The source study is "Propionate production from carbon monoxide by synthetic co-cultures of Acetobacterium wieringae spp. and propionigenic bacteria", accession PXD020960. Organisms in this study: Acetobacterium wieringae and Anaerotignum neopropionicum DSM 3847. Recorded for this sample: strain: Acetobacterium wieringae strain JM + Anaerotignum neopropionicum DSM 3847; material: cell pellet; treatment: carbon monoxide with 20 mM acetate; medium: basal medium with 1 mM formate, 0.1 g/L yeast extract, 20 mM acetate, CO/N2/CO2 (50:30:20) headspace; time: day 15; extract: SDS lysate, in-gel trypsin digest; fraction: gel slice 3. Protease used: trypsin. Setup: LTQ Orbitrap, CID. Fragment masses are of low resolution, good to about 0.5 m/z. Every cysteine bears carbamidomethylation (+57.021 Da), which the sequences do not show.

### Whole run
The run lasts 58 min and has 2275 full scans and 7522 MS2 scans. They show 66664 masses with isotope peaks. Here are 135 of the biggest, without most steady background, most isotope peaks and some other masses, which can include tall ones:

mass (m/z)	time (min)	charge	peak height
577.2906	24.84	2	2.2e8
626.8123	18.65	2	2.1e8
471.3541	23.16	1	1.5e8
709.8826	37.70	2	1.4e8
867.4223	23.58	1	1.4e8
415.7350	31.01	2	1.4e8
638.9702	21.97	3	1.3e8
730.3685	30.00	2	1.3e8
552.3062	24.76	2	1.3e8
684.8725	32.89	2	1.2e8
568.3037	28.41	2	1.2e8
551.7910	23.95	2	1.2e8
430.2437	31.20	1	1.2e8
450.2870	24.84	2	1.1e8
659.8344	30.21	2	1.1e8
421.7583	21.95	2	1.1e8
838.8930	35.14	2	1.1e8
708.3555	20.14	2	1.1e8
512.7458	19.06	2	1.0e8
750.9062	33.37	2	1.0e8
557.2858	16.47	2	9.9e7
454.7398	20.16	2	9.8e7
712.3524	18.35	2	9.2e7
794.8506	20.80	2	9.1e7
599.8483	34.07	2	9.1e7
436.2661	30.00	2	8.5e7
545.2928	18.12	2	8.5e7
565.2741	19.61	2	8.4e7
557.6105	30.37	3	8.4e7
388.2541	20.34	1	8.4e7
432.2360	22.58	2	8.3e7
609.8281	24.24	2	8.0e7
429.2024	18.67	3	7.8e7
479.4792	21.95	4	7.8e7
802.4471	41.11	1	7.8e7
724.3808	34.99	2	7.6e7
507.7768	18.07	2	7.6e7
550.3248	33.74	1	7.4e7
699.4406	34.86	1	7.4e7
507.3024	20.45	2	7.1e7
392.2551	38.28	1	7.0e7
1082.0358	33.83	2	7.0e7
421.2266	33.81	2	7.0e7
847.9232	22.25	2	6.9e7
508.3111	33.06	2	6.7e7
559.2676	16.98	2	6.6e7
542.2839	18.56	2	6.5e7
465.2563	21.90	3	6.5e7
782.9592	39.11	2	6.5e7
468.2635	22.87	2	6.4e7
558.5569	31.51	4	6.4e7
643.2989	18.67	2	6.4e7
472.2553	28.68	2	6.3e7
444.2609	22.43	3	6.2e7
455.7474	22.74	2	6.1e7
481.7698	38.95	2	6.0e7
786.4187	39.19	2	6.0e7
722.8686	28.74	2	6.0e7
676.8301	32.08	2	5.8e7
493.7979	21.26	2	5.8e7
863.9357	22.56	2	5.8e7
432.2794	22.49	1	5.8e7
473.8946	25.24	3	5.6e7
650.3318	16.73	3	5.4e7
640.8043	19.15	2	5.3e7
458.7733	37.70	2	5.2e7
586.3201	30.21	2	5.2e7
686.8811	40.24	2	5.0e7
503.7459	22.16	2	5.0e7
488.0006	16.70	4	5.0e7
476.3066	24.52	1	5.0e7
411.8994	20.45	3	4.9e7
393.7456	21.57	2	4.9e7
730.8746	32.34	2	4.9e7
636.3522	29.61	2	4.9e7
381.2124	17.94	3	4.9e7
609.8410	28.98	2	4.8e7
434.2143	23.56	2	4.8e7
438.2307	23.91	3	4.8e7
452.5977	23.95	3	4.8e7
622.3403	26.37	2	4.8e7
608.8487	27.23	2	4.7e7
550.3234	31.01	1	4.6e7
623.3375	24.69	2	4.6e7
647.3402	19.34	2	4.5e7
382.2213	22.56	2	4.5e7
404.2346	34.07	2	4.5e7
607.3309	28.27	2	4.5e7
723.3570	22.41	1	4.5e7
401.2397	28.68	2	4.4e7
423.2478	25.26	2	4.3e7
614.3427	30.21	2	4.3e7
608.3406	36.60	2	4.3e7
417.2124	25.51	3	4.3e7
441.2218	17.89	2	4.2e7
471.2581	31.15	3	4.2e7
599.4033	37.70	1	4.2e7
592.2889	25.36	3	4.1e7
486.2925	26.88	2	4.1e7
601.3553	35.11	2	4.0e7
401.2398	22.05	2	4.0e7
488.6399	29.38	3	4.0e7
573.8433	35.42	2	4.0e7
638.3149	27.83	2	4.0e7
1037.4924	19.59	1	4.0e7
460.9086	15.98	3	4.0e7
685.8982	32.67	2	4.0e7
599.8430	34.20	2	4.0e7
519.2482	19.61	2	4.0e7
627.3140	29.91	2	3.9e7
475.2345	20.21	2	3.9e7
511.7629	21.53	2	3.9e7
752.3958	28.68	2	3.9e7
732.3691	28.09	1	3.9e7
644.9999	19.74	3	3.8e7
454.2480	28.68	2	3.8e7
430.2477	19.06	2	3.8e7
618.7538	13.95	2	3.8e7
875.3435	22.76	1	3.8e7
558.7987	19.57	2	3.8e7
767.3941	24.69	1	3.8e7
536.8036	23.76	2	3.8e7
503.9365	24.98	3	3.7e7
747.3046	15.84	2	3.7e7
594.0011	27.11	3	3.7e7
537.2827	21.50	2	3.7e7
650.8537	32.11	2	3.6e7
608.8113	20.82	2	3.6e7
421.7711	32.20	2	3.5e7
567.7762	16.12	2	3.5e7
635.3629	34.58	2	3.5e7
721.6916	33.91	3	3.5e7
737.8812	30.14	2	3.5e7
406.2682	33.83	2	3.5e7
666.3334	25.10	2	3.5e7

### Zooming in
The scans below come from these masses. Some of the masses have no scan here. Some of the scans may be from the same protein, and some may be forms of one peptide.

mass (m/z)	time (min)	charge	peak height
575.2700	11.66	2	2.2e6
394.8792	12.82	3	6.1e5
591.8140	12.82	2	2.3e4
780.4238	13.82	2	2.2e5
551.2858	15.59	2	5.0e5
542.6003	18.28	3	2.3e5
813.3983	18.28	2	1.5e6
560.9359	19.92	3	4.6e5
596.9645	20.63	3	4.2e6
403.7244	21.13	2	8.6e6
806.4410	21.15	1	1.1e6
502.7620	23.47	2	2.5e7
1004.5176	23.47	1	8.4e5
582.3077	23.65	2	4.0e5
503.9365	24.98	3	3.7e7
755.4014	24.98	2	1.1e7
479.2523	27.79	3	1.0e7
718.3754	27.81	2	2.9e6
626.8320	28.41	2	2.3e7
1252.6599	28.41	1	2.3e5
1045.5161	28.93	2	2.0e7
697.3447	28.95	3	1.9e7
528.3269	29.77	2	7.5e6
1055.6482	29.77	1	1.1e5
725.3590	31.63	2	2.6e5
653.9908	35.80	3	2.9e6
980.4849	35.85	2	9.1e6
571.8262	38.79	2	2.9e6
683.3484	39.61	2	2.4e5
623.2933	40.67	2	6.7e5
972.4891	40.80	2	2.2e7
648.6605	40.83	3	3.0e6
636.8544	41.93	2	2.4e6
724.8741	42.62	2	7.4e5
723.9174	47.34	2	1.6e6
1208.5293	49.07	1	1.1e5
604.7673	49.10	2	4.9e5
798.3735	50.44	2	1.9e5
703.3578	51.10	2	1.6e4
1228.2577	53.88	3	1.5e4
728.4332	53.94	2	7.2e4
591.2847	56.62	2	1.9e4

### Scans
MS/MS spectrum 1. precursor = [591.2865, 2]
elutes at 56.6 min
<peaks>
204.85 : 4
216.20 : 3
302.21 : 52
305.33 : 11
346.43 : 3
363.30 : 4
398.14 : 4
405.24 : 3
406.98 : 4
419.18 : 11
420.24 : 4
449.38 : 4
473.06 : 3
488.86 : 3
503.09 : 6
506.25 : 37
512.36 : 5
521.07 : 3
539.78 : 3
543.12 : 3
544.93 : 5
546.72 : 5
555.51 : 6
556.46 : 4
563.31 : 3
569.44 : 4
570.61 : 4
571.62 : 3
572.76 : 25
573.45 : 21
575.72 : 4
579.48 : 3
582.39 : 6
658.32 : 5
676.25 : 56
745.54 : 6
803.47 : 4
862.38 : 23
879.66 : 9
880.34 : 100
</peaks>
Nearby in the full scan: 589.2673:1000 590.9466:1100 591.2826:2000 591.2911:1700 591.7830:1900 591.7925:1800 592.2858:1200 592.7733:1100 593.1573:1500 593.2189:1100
Match: QTFDALGFPW [near certain, 99%]
Protein: Transporter substrate-binding domain-containing protein (FXB42_13000, A0A5D0WKU4, Acetobacterium wieringae)
Peak identities:
302.21  y2
449.38  y3
506.25  y4
563.31  b5
582.39  p-H2O++
658.32  b6-H2O
676.25  b6
862.38  b8-H2O
880.34  b8

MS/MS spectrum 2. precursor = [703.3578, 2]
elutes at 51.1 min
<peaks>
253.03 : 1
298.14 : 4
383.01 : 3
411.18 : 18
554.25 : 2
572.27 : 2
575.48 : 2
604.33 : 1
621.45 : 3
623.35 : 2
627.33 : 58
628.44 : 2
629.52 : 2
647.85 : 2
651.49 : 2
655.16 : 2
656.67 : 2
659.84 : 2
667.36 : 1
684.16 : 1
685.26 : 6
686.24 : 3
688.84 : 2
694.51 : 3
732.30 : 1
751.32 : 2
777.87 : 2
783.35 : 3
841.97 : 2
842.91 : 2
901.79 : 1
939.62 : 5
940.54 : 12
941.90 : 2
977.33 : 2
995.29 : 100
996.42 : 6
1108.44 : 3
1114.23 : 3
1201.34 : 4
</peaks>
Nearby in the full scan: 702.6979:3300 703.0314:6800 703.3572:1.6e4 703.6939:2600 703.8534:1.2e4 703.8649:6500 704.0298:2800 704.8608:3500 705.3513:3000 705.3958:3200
Match: AILIPFQDSESW [near certain, 99%]
Protein: Transporter substrate-binding domain-containing protein (FXB42_13000, A0A5D0WKU4, Acetobacterium wieringae)
Peak identities:
298.14  b3
411.18  b4
627.33  a6
751.32  y6
783.35  b7
977.33  y8-H2O
995.29  y8
996.42  y8 13C
1108.44  y9

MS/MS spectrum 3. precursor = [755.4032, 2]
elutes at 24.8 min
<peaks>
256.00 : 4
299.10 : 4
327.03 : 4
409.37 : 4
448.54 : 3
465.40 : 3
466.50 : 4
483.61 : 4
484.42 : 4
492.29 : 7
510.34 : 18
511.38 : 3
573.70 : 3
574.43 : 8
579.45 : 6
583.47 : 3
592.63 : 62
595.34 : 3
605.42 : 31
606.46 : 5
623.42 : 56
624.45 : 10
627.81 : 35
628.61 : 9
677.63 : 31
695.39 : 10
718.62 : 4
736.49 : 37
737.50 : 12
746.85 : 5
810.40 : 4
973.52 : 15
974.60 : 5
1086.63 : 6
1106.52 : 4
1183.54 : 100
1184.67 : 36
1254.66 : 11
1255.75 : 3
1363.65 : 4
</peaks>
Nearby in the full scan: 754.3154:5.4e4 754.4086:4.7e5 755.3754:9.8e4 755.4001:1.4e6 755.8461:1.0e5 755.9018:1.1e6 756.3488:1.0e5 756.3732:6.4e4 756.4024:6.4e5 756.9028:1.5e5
Match: GVVAPIYDQYKEK [near certain, 99%]
Protein: 2,3-diketo-L-gulonate-binding periplasmic protein YiaO (yiaO_4, A0A136WDE6, Anaerotignum neopropionicum)
Peak identities:
299.10  a4
583.47  y9-H2O++
592.63  y9++
627.81  y10++
677.63  y11++
695.39  y5
810.40  y6
973.52  y7
974.60  y7 13C
1086.63  y8
1106.52  b10
1183.54  y9
1184.67  y9 13C
1254.66  y10
1255.75  y10 13C
1363.65  b12

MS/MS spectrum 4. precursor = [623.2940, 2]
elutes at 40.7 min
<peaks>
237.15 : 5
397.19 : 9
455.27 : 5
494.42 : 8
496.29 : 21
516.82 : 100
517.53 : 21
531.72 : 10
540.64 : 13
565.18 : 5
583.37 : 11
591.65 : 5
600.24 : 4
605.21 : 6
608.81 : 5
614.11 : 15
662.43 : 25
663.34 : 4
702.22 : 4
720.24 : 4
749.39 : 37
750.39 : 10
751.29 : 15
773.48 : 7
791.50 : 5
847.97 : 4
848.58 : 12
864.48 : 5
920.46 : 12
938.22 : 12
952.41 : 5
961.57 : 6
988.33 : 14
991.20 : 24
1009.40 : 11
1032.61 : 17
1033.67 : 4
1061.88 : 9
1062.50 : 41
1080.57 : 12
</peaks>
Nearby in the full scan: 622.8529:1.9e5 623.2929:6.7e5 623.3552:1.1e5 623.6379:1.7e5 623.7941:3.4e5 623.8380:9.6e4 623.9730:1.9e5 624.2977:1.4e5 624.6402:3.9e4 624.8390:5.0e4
Match: EKFGEEAFAAF [near certain, 99%]
Protein: 2,3-diketo-L-gulonate-binding periplasmic protein YiaO (yiaO_4, A0A136WDE6, Anaerotignum neopropionicum)
Peak identities:
237.15  y2
455.27  y4
540.64  b10++
614.11  p-H2O++
702.22  b6-H2O
720.24  b6
791.50  b7
920.46  b8-H2O
938.22  b8
988.33  y9
991.20  b9-H2O
1009.40  b9
1062.50  b10-H2O
1080.57  b10

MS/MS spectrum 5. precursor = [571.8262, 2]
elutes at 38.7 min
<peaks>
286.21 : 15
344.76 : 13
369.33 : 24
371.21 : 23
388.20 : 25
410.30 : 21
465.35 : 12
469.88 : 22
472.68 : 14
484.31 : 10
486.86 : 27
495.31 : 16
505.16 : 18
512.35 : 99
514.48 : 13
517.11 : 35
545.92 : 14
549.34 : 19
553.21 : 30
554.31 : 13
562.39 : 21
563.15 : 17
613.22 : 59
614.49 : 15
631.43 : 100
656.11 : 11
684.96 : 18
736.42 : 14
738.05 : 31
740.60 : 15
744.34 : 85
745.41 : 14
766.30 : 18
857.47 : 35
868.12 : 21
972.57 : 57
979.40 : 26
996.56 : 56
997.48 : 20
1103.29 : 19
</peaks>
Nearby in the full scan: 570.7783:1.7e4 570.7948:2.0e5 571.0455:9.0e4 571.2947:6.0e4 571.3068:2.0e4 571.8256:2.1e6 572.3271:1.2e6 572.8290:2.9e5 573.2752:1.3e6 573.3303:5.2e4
Match: GLDILNEIQK [near certain, 99%]
Protein: Putative PIN and TRAM-domain containing protein (CLNEO_12460, A0A136WFJ2, Anaerotignum neopropionicum)
Peak identities:
286.21  b3
371.21  a4 or y3-NH3
388.20  y3
484.31  a5
486.86  y8++
512.35  b5
517.11  y4
631.43  y5
744.34  y6
745.41  y6 13C
857.47  y7
972.57  y8
979.40  b9-NH3
996.56  b9
997.48  b9 13C

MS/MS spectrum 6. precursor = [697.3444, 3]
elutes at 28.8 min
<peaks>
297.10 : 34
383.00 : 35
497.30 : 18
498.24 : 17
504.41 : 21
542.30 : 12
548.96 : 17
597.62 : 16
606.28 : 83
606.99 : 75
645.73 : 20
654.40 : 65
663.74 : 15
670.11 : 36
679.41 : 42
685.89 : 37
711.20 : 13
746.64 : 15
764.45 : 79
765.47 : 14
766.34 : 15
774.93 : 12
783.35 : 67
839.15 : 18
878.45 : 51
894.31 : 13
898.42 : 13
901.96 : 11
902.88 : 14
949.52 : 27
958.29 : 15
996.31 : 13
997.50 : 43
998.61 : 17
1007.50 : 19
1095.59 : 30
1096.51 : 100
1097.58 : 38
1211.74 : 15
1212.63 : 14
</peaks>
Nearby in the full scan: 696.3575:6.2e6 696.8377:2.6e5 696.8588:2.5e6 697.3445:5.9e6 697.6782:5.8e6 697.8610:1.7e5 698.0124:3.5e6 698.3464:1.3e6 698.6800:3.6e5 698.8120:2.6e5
Match: TALQQGAIDGQENPYDTIR [near certain, 99%]
Protein: 2,3-diketo-L-gulonate-binding periplasmic protein YiaO (yiaO_4, A0A136WDE6, Anaerotignum neopropionicum)
Peak identities:
383.00  y6++
504.41  y4 or y8++
542.30  b5 or b11++
606.99  b12++
654.40  y11++
663.74  b13++
711.20  y12++
746.64  y13++
764.45  y6
774.93  y14++
783.35  b8
839.15  y15++
878.45  y7
898.42  b9
901.96  b17++
902.88  y16++
949.52  b18-H2O++
958.29  b18++
1007.50  y8

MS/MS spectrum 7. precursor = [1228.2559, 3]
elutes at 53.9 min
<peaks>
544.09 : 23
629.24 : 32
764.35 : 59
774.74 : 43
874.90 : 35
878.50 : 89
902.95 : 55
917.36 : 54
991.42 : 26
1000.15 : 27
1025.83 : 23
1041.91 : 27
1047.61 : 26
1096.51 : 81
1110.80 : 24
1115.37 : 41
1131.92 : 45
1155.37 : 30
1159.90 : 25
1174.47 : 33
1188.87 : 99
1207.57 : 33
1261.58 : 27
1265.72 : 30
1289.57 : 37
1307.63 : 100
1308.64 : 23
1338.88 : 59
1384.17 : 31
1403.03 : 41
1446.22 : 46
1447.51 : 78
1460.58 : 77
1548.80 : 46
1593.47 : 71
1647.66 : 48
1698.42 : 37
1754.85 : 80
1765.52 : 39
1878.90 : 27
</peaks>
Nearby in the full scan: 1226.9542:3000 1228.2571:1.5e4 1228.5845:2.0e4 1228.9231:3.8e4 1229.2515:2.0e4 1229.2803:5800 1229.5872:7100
Compared with scan 6, this peptide measures about 1592.73 Da heavier. Shared peaks include scan 6's y6, y7 and y16++. Moved by the same mass, divided by the ion's charge: that scan's b12++ to 1403.03 (b27++ here), b13++ to 1460.58 (b28++ here), b17++ to 1698.42 (b32++ here), b18++ to 1754.85 (b33++ here).
Match: SLGADPTQM[+15.9949]PFGEVFTALQQGAIDGQENPYDTIR [very likely, 90%]
Protein: 2,3-diketo-L-gulonate-binding periplasmic protein YiaO (yiaO_4, A0A136WDE6, Anaerotignum neopropionicum)
Peak identities:
764.35  y6
878.50  y7
902.95  y16++
917.36  b9
1096.51  b21++
1110.80  y20-NH3++
1131.92  b22++
1159.90  y21-H2O++ or y21-NH3++
1188.87  b23++
1261.58  y23++
1265.72  b25-H2O++
1307.63  y11
1308.64  y11 13C
1338.88  b26++
1403.03  b27++
1460.58  b28++
1548.80  y14
1593.47  b15
1647.66  b31++
1698.42  b32++
1754.85  b33++
1878.90  b18

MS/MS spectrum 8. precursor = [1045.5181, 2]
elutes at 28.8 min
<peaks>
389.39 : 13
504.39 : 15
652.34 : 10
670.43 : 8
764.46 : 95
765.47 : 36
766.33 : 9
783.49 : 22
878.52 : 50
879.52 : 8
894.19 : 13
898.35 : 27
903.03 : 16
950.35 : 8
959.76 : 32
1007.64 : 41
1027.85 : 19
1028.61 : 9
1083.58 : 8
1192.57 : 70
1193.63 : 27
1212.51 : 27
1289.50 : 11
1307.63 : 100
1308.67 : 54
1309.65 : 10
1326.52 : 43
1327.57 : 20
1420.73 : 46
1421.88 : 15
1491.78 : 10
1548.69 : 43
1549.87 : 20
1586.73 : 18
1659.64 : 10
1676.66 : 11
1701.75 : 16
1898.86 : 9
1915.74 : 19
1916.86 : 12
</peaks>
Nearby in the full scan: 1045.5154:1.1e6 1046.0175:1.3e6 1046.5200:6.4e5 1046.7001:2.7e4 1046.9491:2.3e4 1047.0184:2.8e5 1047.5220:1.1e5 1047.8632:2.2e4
Same neutral mass as scan 6, at another charge and at about the same time. The peaks in common include scan 6's b8, b9, y6, y7, y8 and y16++.
Match: TALQQGAIDGQENPYDTIR [near certain, 99%]
Protein: 2,3-diketo-L-gulonate-binding periplasmic protein YiaO (yiaO_4, A0A136WDE6, Anaerotignum neopropionicum)
Peak identities:
389.39  y3
504.39  y4
652.34  b7-H2O
670.43  b7
764.46  y6
765.47  y6 13C
783.49  b8
878.52  y7
879.52  y7 13C
894.19  y16-H2O++
898.35  b9
903.03  y16++
959.76  y17++
1007.64  y8
1083.58  b11
1192.57  y10
1193.63  y10 13C
1212.51  b12
1289.50  y11-H2O
1307.63  y11
1308.67  y11 13C
1326.52  b13
1327.57  b13 13C
1420.73  y12
1421.88  y12 13C
1491.78  y13
1548.69  y14
1549.87  y14 13C
1586.73  b15
1659.64  y15-NH3
1676.66  y15
1701.75  b16
1898.86  b18-NH3
1915.74  b18
1916.86  b18 13C

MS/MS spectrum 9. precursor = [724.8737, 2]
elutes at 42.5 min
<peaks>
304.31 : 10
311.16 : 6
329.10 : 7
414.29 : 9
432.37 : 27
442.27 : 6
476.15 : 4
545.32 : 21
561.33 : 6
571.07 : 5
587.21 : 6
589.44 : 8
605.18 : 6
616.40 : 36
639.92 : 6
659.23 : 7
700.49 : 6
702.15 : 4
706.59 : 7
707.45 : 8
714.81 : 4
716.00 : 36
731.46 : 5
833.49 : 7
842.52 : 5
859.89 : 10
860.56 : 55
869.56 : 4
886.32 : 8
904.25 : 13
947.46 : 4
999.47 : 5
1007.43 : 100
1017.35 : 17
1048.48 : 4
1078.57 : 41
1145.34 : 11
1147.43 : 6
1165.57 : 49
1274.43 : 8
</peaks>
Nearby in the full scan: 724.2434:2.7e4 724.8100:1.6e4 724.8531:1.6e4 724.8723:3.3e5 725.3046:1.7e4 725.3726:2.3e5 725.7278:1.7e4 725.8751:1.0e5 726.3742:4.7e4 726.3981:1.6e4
Match: IGISAFEDALQER [near certain, 99%]
Protein: (4Fe-4S)-binding protein (asrC_3, A0A1F2PD46, Acetobacterium wieringae)
Peak identities:
304.31  y2
414.29  a5 or y3-H2O
432.37  y3
442.27  b5
545.32  y4
561.33  a6
589.44  b6
616.40  y5
639.92  y11++
700.49  b7-H2O
716.00  p-H2O++
731.46  y6
833.49  b8
842.52  y7-H2O
860.56  y7
886.32  b9-H2O
904.25  b9
999.47  b10-H2O
1007.43  y8
1017.35  b10
1078.57  y9
1145.34  b11
1147.43  y10-H2O
1165.57  y10

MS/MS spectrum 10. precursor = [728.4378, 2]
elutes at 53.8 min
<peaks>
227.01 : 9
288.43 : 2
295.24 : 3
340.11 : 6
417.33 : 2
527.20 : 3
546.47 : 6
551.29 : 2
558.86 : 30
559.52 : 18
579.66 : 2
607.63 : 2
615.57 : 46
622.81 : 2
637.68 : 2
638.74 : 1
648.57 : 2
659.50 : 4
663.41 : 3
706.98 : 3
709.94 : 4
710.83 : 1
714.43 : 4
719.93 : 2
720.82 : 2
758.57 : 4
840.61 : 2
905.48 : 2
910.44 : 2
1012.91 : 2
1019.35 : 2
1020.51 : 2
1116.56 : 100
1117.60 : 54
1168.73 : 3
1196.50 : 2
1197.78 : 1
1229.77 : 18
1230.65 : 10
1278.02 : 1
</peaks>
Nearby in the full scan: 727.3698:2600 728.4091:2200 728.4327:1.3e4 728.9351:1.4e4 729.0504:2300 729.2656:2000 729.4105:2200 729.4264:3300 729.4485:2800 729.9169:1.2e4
Match: IIIPNFVLEELR [near certain, 99%]
Protein: Putative PIN and TRAM-domain containing protein (CLNEO_12460, A0A136WFJ2, Anaerotignum neopropionicum)
Peak identities:
227.01  b2
340.11  b3
417.33  y3
546.47  y4
558.86  y9++
615.57  y10++
659.50  y5
758.57  y6
905.48  y7
1116.56  y9
1117.60  y9 13C
1168.73  b10
1229.77  y10
1230.65  y10 13C

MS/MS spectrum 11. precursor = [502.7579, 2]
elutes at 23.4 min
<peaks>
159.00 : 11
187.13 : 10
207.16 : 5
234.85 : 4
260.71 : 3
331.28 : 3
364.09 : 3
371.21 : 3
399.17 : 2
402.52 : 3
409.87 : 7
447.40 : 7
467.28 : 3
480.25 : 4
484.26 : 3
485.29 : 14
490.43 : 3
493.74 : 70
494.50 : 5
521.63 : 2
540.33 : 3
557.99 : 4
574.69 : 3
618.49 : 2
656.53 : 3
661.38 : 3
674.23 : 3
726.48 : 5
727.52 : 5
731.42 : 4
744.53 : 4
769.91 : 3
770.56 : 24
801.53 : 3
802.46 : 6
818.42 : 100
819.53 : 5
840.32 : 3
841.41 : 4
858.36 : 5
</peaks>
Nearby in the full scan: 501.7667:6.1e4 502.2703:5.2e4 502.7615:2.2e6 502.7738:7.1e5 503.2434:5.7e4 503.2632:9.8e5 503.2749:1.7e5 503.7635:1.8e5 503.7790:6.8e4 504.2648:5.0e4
Match: SVSGNIWNK [very likely, 90%]
Protein: 2,3-diketo-L-gulonate-binding periplasmic protein YiaO (yiaO_4, A0A136WDE6, Anaerotignum neopropionicum)
Peak identities:
187.13  b2
331.28  b4
409.87  y7++
447.40  y3
493.74  p-H2O++
540.33  b6-H2O
726.48  b7-H2O
731.42  y6
744.53  b7
818.42  y7
819.53  y7 13C
840.32  b8-H2O
841.41  b8-NH3
858.36  b8

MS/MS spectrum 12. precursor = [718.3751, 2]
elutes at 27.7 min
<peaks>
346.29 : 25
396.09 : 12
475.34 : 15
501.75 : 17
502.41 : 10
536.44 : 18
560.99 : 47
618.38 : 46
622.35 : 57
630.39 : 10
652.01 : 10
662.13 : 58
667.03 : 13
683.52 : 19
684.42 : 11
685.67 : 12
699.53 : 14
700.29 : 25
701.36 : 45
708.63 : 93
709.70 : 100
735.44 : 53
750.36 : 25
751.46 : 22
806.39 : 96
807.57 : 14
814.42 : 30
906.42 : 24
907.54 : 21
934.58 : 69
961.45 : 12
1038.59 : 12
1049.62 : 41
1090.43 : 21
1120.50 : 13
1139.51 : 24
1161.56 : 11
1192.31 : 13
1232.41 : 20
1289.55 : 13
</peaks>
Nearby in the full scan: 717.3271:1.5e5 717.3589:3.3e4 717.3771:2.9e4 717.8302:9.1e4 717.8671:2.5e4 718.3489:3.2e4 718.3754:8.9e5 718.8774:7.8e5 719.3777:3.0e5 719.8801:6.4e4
Match: LSDADKAIFEAAGK [near certain, 99%]
Protein: 2,3-diketo-L-gulonate-binding periplasmic protein YiaO (yiaO_4, A0A136WDE6, Anaerotignum neopropionicum)
Peak identities:
346.29  y4
475.34  y5
502.41  b5
560.99  y11++
618.38  y12++
622.35  y6
630.39  b6
662.13  y13++
701.36  b7
709.70  p-H2O++
735.44  y7
806.39  y8
807.57  y8 13C
814.42  b8
934.58  y9
961.45  b9
1049.62  y10
1090.43  b10
1120.50  y11
1161.56  b11
1232.41  b12
1289.55  b13

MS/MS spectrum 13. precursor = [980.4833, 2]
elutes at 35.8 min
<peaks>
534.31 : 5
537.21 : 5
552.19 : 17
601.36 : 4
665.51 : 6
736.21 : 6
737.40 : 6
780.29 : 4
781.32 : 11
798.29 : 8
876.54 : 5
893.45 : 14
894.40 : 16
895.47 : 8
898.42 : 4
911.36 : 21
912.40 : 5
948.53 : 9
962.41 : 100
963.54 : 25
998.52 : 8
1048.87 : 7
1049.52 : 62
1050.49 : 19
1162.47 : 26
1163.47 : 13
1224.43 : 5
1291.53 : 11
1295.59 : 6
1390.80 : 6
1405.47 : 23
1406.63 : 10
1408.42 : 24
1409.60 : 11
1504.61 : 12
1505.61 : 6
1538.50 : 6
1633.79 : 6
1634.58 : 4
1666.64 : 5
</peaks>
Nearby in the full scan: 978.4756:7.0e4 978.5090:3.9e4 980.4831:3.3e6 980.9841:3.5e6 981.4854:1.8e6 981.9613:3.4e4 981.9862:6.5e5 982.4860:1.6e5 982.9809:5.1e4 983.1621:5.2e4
Match: GIGVEVNELSPEAIEEM[+15.9949]K [near certain, 99%]
Protein: 2,3-diketo-L-gulonate-binding periplasmic protein YiaO (yiaO_4, A0A136WDE6, Anaerotignum neopropionicum)
Peak identities:
537.21  b6-H2O
552.19  y4
736.21  y6
780.29  b8-H2O
781.32  b8-NH3
798.29  b8
893.45  b9-H2O
894.40  b9-NH3
911.36  b9
912.40  b9 13C
962.41  y8
963.54  y8 13C
998.52  b10
1049.52  y9
1050.49  y9 13C
1162.47  y10
1163.47  y10 13C
1224.43  b12
1291.53  y11
1295.59  b13
1405.47  y12
1406.63  y12 13C
1504.61  y13
1505.61  y13 13C
1633.79  y14
1666.64  b16

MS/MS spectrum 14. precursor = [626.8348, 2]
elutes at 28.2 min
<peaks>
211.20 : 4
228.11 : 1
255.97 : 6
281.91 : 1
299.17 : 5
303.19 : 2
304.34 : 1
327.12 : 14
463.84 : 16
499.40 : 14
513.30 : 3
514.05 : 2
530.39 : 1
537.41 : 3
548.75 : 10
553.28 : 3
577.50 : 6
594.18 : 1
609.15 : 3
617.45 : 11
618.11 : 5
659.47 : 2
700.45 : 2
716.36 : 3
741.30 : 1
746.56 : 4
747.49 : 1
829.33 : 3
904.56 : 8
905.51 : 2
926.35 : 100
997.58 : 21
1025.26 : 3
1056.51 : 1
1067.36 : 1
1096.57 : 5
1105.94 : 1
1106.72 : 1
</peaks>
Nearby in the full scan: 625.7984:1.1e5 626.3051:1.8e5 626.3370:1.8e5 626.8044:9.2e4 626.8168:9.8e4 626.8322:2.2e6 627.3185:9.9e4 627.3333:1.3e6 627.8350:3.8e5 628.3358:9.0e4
Against scan 3, the neutral mass is about 257.14 Da lighter. Moved by the same mass, divided by the ion's charge: that scan's y6 to 553.28 (y4 here), y7 to 716.36 (y5 here), y8 to 829.33 (y6 here), y9 to 926.35 (y7 here), y9++ to 463.84 (y7++ here).
Match: GVVAPIYDQYK [near certain, 99%]
Protein: 2,3-diketo-L-gulonate-binding periplasmic protein YiaO (yiaO_4, A0A136WDE6, Anaerotignum neopropionicum)
Peak identities:
255.97  b3
299.17  a4
327.12  b4
463.84  y7++
499.40  y8++
537.41  b6
548.75  y9++
553.28  y4
617.45  p-H2O++
700.45  b7
716.36  y5
829.33  y6
926.35  y7
997.58  y8
1096.57  y9

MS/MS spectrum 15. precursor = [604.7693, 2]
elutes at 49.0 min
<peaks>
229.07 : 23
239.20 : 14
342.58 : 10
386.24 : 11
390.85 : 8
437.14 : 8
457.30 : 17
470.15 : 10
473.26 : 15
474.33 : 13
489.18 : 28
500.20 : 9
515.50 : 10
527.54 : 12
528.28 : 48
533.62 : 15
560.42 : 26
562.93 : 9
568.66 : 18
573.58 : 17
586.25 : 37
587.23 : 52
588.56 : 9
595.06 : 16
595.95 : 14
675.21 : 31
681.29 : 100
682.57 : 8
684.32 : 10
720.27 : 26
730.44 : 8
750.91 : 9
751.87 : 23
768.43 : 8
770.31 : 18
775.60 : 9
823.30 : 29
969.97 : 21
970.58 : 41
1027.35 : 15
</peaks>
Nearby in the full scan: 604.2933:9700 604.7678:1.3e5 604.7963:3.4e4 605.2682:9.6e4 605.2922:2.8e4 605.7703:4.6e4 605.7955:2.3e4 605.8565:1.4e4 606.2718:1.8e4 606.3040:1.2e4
Match: FGEEAFAAFGY [near certain, 99%]
Protein: 2,3-diketo-L-gulonate-binding periplasmic protein YiaO (yiaO_4, A0A136WDE6, Anaerotignum neopropionicum)
Peak identities:
239.20  y2
386.24  y3
457.30  y4
528.28  y5
675.21  y6
681.29  b6
823.30  b8
970.58  b9
1027.35  b10

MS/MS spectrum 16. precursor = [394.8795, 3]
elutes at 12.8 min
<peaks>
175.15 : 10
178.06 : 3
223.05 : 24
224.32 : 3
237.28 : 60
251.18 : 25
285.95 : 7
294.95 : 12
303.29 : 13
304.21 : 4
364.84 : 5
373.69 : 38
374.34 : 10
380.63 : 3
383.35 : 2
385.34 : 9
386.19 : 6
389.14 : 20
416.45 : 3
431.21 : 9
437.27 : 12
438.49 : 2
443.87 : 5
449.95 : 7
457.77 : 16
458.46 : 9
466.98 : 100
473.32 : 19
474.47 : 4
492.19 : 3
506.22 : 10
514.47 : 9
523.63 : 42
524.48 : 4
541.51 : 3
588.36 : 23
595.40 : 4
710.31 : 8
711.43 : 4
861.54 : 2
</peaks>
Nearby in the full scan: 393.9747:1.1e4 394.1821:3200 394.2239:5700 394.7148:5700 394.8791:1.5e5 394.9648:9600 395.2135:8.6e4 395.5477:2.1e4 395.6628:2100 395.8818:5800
Match: HIADSADGLKR [near certain, 99%]
Protein: Putative PIN and TRAM-domain containing protein (CLNEO_12460, A0A136WFJ2, Anaerotignum neopropionicum)
Peak identities:
175.15  y1
237.28  y4++
251.18  b2
294.95  y5++
303.29  y2
364.84  y7-H2O++
373.69  y7++
389.14  p-H2O+++
416.45  y3
431.21  y8++
437.27  b4
457.77  y9-H2O++
466.98  y9++
473.32  y4
474.47  y4 13C
506.22  b5-H2O
514.47  y10-H2O++
523.63  y10++
588.36  y5
595.40  b6
710.31  b7
711.43  b7 13C
861.54  y8

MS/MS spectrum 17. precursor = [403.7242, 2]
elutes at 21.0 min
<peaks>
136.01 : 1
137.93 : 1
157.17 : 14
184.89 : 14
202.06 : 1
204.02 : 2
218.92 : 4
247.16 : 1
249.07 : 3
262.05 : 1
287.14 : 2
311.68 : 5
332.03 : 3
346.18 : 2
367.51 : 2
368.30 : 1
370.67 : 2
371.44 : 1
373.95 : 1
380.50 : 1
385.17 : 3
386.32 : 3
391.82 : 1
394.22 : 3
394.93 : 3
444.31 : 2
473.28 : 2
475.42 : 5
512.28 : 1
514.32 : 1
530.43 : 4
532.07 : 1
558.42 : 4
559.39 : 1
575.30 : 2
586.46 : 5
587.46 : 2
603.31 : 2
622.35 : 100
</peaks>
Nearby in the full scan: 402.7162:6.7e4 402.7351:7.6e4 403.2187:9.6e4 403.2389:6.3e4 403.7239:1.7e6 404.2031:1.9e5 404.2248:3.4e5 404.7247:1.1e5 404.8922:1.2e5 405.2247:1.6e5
Relative to scan 12, this peptide measures about 629.30 Da lighter. Recurring here: scan 12's y5 and y6. Moved by the same mass: scan 12's b8 to 184.89 (b2 here), b9 to 332.03 (b3 here), b12 to 603.31 (b6 here).
Match: AIFEAAGK [near certain, 99%]
Protein: 2,3-diketo-L-gulonate-binding periplasmic protein YiaO (yiaO_4, A0A136WDE6, Anaerotignum neopropionicum)
Peak identities:
157.17  a2
184.89  b2
204.02  y2
311.68  y6++
332.03  b3
394.93  p-H2O++
475.42  y5
603.31  b6
622.35  y6

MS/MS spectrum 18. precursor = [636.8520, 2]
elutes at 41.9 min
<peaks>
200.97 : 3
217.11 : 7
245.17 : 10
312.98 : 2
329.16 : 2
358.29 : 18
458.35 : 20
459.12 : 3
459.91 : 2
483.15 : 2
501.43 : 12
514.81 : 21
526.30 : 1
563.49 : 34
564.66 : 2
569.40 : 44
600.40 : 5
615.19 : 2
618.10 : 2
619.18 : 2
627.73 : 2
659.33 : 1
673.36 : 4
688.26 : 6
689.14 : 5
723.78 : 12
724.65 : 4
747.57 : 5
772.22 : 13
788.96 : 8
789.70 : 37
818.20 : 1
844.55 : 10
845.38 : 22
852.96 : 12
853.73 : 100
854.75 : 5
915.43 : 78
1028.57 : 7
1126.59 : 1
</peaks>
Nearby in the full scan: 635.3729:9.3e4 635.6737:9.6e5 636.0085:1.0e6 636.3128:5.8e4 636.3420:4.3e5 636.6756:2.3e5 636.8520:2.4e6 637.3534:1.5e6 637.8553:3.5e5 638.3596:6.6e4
Match: MLLPAFVPQEK [near certain, 99%]
Protein: Putative PIN and TRAM-domain containing protein (CLNEO_12460, A0A136WFJ2, Anaerotignum neopropionicum)
Peak identities:
217.11  a2
245.17  b2
358.29  b3
458.35  y8++
501.43  y4
514.81  y9++
526.30  b5
600.40  y5
673.36  b6
747.57  y6
915.43  y8
1028.57  y9
1126.59  b10

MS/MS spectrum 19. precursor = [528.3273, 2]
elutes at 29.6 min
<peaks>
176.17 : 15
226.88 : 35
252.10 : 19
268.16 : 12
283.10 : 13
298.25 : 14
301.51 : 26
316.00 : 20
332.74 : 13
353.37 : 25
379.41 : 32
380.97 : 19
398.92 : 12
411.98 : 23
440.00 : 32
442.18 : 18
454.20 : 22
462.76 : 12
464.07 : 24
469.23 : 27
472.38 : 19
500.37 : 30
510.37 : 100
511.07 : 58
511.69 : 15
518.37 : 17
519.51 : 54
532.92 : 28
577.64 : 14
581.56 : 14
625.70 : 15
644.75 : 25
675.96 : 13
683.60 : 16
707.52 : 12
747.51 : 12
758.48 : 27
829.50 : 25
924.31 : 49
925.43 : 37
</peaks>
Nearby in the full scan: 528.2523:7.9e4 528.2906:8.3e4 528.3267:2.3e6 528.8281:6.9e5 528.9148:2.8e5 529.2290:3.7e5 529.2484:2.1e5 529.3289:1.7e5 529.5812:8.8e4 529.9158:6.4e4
Match: ILAGGGKVEVI [very likely, 95%]
Protein: Large ribosomal subunit protein uL15 (rplO, A0A1F2PLJ5, Acetobacterium wieringae)
Peak identities:
226.88  b2
298.25  b3
462.76  b10++ or y10-H2O++
469.23  b6
519.51  p-H2O++
758.48  y8
829.50  y9
924.31  b10
925.43  b10 13C

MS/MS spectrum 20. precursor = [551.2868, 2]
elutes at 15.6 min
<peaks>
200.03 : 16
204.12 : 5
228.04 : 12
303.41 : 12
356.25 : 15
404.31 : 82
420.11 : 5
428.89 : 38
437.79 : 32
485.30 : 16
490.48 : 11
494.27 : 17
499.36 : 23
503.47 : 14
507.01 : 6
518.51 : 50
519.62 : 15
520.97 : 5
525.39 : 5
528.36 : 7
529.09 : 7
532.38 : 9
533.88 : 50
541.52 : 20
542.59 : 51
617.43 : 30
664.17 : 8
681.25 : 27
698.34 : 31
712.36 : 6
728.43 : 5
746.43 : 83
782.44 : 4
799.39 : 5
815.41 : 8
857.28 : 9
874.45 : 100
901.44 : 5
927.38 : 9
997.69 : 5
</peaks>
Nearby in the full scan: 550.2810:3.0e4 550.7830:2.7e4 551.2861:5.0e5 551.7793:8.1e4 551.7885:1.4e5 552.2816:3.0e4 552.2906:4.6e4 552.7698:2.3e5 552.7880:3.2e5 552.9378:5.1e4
Match: NLQENVTQR [near certain, 99%]
Protein: DUF3089 domain-containing protein (LNN31_16630, A0ABY6HD03, Acetobacterium wieringae)
Peak identities:
228.04  b2
303.41  y2
356.25  b3
404.31  y3
428.89  y7-H2O++
437.79  y7++
485.30  b4
494.27  y8++
503.47  y4
542.59  p-H2O++
617.43  y5
698.34  b6
728.43  y6-H2O
746.43  y6
782.44  b7-NH3
799.39  b7
874.45  y7
927.38  b8

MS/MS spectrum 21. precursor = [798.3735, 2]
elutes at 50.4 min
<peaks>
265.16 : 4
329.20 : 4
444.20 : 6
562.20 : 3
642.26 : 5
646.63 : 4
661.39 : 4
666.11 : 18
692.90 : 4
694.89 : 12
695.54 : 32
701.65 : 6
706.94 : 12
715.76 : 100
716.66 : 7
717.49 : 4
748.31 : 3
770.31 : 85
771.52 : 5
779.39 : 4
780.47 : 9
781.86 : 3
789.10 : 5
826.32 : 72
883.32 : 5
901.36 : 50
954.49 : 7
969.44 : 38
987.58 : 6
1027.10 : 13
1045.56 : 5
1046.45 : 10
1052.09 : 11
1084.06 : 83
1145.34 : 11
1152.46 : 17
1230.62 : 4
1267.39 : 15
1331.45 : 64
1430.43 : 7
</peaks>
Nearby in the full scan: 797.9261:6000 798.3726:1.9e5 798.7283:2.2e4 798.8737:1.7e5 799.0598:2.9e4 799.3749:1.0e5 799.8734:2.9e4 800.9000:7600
Match: SLGADPTQMPFGEVF [near certain, 99%]
Protein: 2,3-diketo-L-gulonate-binding periplasmic protein YiaO (yiaO_4, A0A136WDE6, Anaerotignum neopropionicum)
Peak identities:
265.16  y2
329.20  b4
444.20  b5
642.26  b7
695.54  y6
770.31  b8
826.32  y7
883.32  b9-H2O
901.36  b9
954.49  y8
1145.34  b11
1152.46  y10
1267.39  y11
1331.45  b13
1430.43  b14

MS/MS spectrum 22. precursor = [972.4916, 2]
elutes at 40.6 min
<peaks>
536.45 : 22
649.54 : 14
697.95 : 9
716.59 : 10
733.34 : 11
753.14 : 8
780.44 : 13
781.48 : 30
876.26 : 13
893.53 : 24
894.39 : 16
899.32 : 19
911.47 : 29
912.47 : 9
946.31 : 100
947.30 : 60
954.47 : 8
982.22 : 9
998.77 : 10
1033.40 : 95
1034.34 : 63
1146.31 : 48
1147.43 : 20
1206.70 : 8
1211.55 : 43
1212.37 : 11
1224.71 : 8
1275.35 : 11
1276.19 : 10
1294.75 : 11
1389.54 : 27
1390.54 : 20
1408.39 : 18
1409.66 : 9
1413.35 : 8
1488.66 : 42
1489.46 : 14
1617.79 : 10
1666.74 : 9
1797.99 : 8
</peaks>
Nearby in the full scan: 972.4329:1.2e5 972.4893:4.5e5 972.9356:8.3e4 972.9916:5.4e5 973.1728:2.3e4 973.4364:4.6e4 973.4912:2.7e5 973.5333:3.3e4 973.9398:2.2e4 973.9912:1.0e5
Against scan 13, this peptide measures about 15.98 Da lighter. Shared peaks include scan 13's b9, b12 and b16. Moved by the same mass: that scan's y8 to 946.31, y9 to 1033.40, y10 to 1146.31, y11 to 1275.35, y12 to 1389.54.
Match: GIGVEVNELSPEAIEEMK [near certain, 99%]
Protein: 2,3-diketo-L-gulonate-binding periplasmic protein YiaO (yiaO_4, A0A136WDE6, Anaerotignum neopropionicum)
Peak identities:
780.44  b8-H2O
781.48  b8-NH3
893.53  b9-H2O
911.47  b9
912.47  b9 13C
946.31  y8
947.30  y8 13C
1033.40  y9
1034.34  y9 13C
1146.31  y10
1147.43  y10 13C
1206.70  b12-H2O
1224.71  b12
1275.35  y11
1276.19  y11 13C
1389.54  y12
1408.39  b14
1488.66  y13
1489.46  y13 13C
1617.79  y14
1666.74  b16
1797.99  b17

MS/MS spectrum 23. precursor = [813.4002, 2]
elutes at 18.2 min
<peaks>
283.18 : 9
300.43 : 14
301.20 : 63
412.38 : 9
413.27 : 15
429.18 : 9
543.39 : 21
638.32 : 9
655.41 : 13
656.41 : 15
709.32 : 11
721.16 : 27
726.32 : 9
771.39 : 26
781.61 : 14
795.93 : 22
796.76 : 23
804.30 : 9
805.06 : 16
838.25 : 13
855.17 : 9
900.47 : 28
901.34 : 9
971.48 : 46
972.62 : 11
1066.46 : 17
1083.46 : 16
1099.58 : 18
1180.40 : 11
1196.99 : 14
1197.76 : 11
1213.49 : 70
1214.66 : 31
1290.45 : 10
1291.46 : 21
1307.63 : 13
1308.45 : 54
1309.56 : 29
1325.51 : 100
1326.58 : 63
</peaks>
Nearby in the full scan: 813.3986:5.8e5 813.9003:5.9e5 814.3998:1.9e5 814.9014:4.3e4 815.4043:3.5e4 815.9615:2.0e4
Match: NANINQAEDLNQPGK [near certain, 99%]
Protein: Transporter substrate-binding domain-containing protein (FXB42_13000, A0A5D0WKU4, Acetobacterium wieringae)
Peak identities:
283.18  y3-H2O or b3-NH3
301.20  y3
413.27  b4
429.18  y4
543.39  y5
638.32  b6-NH3
655.41  b6
656.41  y6
709.32  b7-NH3
721.16  y13++
726.32  b7
771.39  y7
804.30  p-H2O++
900.47  y8
901.34  y8 13C
971.48  y9
972.62  y9 13C
1066.46  b10-NH3
1083.46  b10
1099.58  y10
1213.49  y11
1214.66  y11 13C
1307.63  b12-H2O
1325.51  b12

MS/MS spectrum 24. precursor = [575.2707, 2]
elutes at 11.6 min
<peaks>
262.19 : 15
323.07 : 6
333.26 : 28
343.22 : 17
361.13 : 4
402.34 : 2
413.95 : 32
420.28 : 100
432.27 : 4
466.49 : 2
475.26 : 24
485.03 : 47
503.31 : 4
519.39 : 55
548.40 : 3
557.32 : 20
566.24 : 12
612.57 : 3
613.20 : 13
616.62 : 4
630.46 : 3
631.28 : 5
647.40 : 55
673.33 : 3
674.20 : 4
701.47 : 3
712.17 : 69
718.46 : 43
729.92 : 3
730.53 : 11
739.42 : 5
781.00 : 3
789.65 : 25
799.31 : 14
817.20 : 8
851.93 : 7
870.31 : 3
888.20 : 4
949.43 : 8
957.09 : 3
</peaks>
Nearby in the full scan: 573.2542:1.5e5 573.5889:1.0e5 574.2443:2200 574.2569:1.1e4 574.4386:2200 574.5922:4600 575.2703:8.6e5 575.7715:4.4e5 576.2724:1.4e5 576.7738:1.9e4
Match: EACAAQVSASR [near certain, 99%]
Protein: 2,3-diketo-L-gulonate-binding periplasmic protein YiaO (yiaO_4, A0A136WDE6, Anaerotignum neopropionicum)
Peak identities:
262.19  y2
333.26  y3
343.22  b3-H2O
361.13  b3
402.34  y4-H2O
420.28  y4
432.27  b4
475.26  y9++ or a5
503.31  b5
519.39  y5
566.24  p-H2O++
613.20  b6-H2O
630.46  y6-NH3
631.28  b6
647.40  y6
701.47  y7-NH3
718.46  y7
730.53  b7
789.65  y8
799.31  b8-H2O
949.43  y9

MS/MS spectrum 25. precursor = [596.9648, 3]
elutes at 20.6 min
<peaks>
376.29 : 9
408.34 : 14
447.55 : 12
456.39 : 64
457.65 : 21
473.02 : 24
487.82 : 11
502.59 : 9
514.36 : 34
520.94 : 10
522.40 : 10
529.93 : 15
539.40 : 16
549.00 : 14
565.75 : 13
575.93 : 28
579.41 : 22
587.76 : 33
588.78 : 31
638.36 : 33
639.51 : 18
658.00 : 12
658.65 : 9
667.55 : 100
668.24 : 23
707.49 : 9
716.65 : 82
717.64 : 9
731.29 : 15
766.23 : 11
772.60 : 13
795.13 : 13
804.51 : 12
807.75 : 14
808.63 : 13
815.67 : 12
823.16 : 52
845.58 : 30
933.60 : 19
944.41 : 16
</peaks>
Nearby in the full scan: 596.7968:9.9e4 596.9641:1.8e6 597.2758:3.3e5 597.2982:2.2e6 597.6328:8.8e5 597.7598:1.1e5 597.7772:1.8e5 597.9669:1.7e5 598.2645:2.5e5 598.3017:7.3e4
Match: SGGGVRPGFEGGQM[+15.9949]PLAR [near certain, 99%]
Protein: Large ribosomal subunit protein uL15 (rplO, A0A1F2PLJ5, Acetobacterium wieringae)
Peak identities:
408.34  b9++
456.39  y4
473.02  b10++
487.82  y9++
514.36  b6
520.94  b12-H2O++
529.93  b12++
638.36  y12++
667.55  b14++
668.24  b8
716.65  y13++
731.29  y6
766.23  y14++
772.60  b16++
823.16  y16++
845.58  y8
944.41  b10

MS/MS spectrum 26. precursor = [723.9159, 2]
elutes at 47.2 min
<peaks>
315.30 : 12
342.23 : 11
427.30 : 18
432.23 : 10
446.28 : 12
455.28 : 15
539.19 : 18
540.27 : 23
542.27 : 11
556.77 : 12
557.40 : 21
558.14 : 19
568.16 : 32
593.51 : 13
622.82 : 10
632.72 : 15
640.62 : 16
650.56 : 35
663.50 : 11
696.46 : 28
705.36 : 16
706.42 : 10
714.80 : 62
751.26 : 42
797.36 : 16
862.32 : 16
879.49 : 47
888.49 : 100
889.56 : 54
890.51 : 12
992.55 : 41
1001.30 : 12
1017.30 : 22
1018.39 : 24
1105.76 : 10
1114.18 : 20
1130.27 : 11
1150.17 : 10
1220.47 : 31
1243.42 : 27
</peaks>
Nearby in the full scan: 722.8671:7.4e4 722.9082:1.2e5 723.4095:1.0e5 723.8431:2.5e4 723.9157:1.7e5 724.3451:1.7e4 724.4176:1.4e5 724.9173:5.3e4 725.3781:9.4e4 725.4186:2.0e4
Match: ILDLLQTGFIEGK [near certain, 99%]
Protein: Putative PIN and TRAM-domain containing protein (CLNEO_12460, A0A136WFJ2, Anaerotignum neopropionicum)
Peak identities:
342.23  b3
427.30  a4
446.28  y4
455.28  b4
540.27  a5
568.16  b5
650.56  y6
696.46  b6
714.80  p-H2O++
751.26  y7
797.36  b7
862.32  y8-NH3
879.49  y8
992.55  y9
1001.30  b9
1105.76  y10
1220.47  y11
1243.42  b11

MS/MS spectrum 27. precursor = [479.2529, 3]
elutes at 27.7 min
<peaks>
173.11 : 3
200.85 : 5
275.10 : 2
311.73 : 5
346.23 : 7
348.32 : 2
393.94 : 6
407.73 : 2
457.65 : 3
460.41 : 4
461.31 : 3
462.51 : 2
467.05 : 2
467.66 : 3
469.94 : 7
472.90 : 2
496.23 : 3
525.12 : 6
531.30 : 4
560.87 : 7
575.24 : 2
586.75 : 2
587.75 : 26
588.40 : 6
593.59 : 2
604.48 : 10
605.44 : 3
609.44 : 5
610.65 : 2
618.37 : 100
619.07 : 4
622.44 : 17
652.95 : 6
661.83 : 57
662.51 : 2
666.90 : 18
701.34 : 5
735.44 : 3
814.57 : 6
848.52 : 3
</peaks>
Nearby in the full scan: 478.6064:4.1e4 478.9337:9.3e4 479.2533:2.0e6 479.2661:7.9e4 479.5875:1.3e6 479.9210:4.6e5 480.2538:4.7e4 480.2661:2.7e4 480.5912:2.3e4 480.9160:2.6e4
The same neutral mass as scan 12, at another charge and at about the same time. Recurring here: that scan's b7, b8, y4, y6, y7, y11++, y12++ and y13++.
Match: LSDADKAIFEAAGK [near certain, 99%]
Protein: 2,3-diketo-L-gulonate-binding periplasmic protein YiaO (yiaO_4, A0A136WDE6, Anaerotignum neopropionicum)
Peak identities:
173.11  a2
275.10  y3
346.23  y4
560.87  y11++
604.48  y6-H2O
605.44  y6-H2O 13C
618.37  y12++
622.44  y6
661.83  y13++
701.34  b7
735.44  y7
814.57  b8

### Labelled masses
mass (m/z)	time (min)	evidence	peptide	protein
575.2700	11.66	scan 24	EACAAQVSASR	2,3-diketo-L-gulonate-binding periplasmic protein YiaO (A0A136WDE6)
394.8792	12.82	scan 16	HIADSADGLKR	Putative PIN and TRAM-domain containing protein (A0A136WFJ2)
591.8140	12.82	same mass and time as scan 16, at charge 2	HIADSADGLKR	Putative PIN and TRAM-domain containing protein (A0A136WFJ2)
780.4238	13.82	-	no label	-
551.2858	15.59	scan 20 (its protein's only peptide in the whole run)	NLQENVTQR	DUF3089 domain-containing protein (A0ABY6HD03) (rests on one peptide)
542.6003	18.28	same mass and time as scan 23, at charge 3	NANINQAEDLNQPGK	Transporter substrate-binding domain-containing protein (A0A5D0WKU4)
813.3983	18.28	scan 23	NANINQAEDLNQPGK	Transporter substrate-binding domain-containing protein (A0A5D0WKU4)
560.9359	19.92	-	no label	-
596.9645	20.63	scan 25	SGGGVRPGFEGGQM[+15.9949]PLAR	rplO
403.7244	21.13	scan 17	AIFEAAGK	2,3-diketo-L-gulonate-binding periplasmic protein YiaO (A0A136WDE6)
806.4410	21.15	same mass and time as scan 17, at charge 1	AIFEAAGK	2,3-diketo-L-gulonate-binding periplasmic protein YiaO (A0A136WDE6)
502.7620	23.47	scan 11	SVSGNIWNK	2,3-diketo-L-gulonate-binding periplasmic protein YiaO (A0A136WDE6)
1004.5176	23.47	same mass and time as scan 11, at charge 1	SVSGNIWNK	2,3-diketo-L-gulonate-binding periplasmic protein YiaO (A0A136WDE6)
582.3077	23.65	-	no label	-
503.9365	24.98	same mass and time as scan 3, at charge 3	GVVAPIYDQYKEK	2,3-diketo-L-gulonate-binding periplasmic protein YiaO (A0A136WDE6)
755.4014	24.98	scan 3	GVVAPIYDQYKEK	2,3-diketo-L-gulonate-binding periplasmic protein YiaO (A0A136WDE6)
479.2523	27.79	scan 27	LSDADKAIFEAAGK	2,3-diketo-L-gulonate-binding periplasmic protein YiaO (A0A136WDE6)
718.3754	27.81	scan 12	LSDADKAIFEAAGK	2,3-diketo-L-gulonate-binding periplasmic protein YiaO (A0A136WDE6)
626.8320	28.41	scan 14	GVVAPIYDQYK	2,3-diketo-L-gulonate-binding periplasmic protein YiaO (A0A136WDE6)
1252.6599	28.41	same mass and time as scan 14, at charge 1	GVVAPIYDQYK	2,3-diketo-L-gulonate-binding periplasmic protein YiaO (A0A136WDE6)
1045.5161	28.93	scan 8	TALQQGAIDGQENPYDTIR	2,3-diketo-L-gulonate-binding periplasmic protein YiaO (A0A136WDE6)
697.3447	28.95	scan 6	TALQQGAIDGQENPYDTIR	2,3-diketo-L-gulonate-binding periplasmic protein YiaO (A0A136WDE6)
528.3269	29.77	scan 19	ILAGGGKVEVI	rplO
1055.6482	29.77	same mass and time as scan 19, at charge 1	ILAGGGKVEVI	rplO
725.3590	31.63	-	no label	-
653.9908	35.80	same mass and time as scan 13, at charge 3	GIGVEVNELSPEAIEEM[+15.9949]K	2,3-diketo-L-gulonate-binding periplasmic protein YiaO (A0A136WDE6)
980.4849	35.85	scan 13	GIGVEVNELSPEAIEEM[+15.9949]K	2,3-diketo-L-gulonate-binding periplasmic protein YiaO (A0A136WDE6)
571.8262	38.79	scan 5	GLDILNEIQK	Putative PIN and TRAM-domain containing protein (A0A136WFJ2)
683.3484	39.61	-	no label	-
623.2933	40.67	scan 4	EKFGEEAFAAF	2,3-diketo-L-gulonate-binding periplasmic protein YiaO (A0A136WDE6)
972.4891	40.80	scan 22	GIGVEVNELSPEAIEEMK	2,3-diketo-L-gulonate-binding periplasmic protein YiaO (A0A136WDE6)
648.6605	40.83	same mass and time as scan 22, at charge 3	GIGVEVNELSPEAIEEMK	2,3-diketo-L-gulonate-binding periplasmic protein YiaO (A0A136WDE6)
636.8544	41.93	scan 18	MLLPAFVPQEK	Putative PIN and TRAM-domain containing protein (A0A136WFJ2)
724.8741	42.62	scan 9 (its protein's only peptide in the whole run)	IGISAFEDALQER	(4Fe-4S)-binding protein (A0A1F2PD46) (rests on one peptide)
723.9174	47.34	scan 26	ILDLLQTGFIEGK	Putative PIN and TRAM-domain containing protein (A0A136WFJ2)
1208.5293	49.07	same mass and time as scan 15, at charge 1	FGEEAFAAFGY	2,3-diketo-L-gulonate-binding periplasmic protein YiaO (A0A136WDE6)
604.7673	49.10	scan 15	FGEEAFAAFGY	2,3-diketo-L-gulonate-binding periplasmic protein YiaO (A0A136WDE6)
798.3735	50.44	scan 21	SLGADPTQMPFGEVF	2,3-diketo-L-gulonate-binding periplasmic protein YiaO (A0A136WDE6)
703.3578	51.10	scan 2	AILIPFQDSESW	Transporter substrate-binding domain-containing protein (A0A5D0WKU4)
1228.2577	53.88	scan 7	SLGADPTQM[+15.9949]PFGEVFTALQQGAIDGQENPYDTIR	2,3-diketo-L-gulonate-binding periplasmic protein YiaO (A0A136WDE6)
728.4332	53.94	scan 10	IIIPNFVLEELR	Putative PIN and TRAM-domain containing protein (A0A136WFJ2)
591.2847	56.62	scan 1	QTFDALGFPW	Transporter substrate-binding domain-containing protein (A0A5D0WKU4)

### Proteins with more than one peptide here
- Scans 1, 2 and 23: 3 peptides of Transporter substrate-binding domain-containing protein (FXB42_13000, A0A5D0WKU4, Acetobacterium wieringae). These scans cover residues 128-142, 206-217 and 258-267 of its 270 residues.
- Scans 3, 4, 6, 7, 8, 11, 12, 13, 14, 15, 17, 21, 22, 24 and 27: 12 peptides of 2,3-diketo-L-gulonate-binding periplasmic protein YiaO (yiaO_4, A0A136WDE6, Anaerotignum neopropionicum). These scans cover residues 203-236, 260-293 and 305-346 of its 349 residues.
- Scans 5, 10, 16, 18 and 26: 5 peptides of Putative PIN and TRAM-domain containing protein (CLNEO_12460, A0A136WFJ2, Anaerotignum neopropionicum). These scans cover residues 145-155, 175-210 and 216-225 of its 359 residues.
- Scans 19 and 25: 2 peptides of Large ribosomal subunit protein uL15 (rplO, A0A1F2PLJ5, Acetobacterium wieringae). These scans cover residues 42-59 and 137-147 of its 147 residues.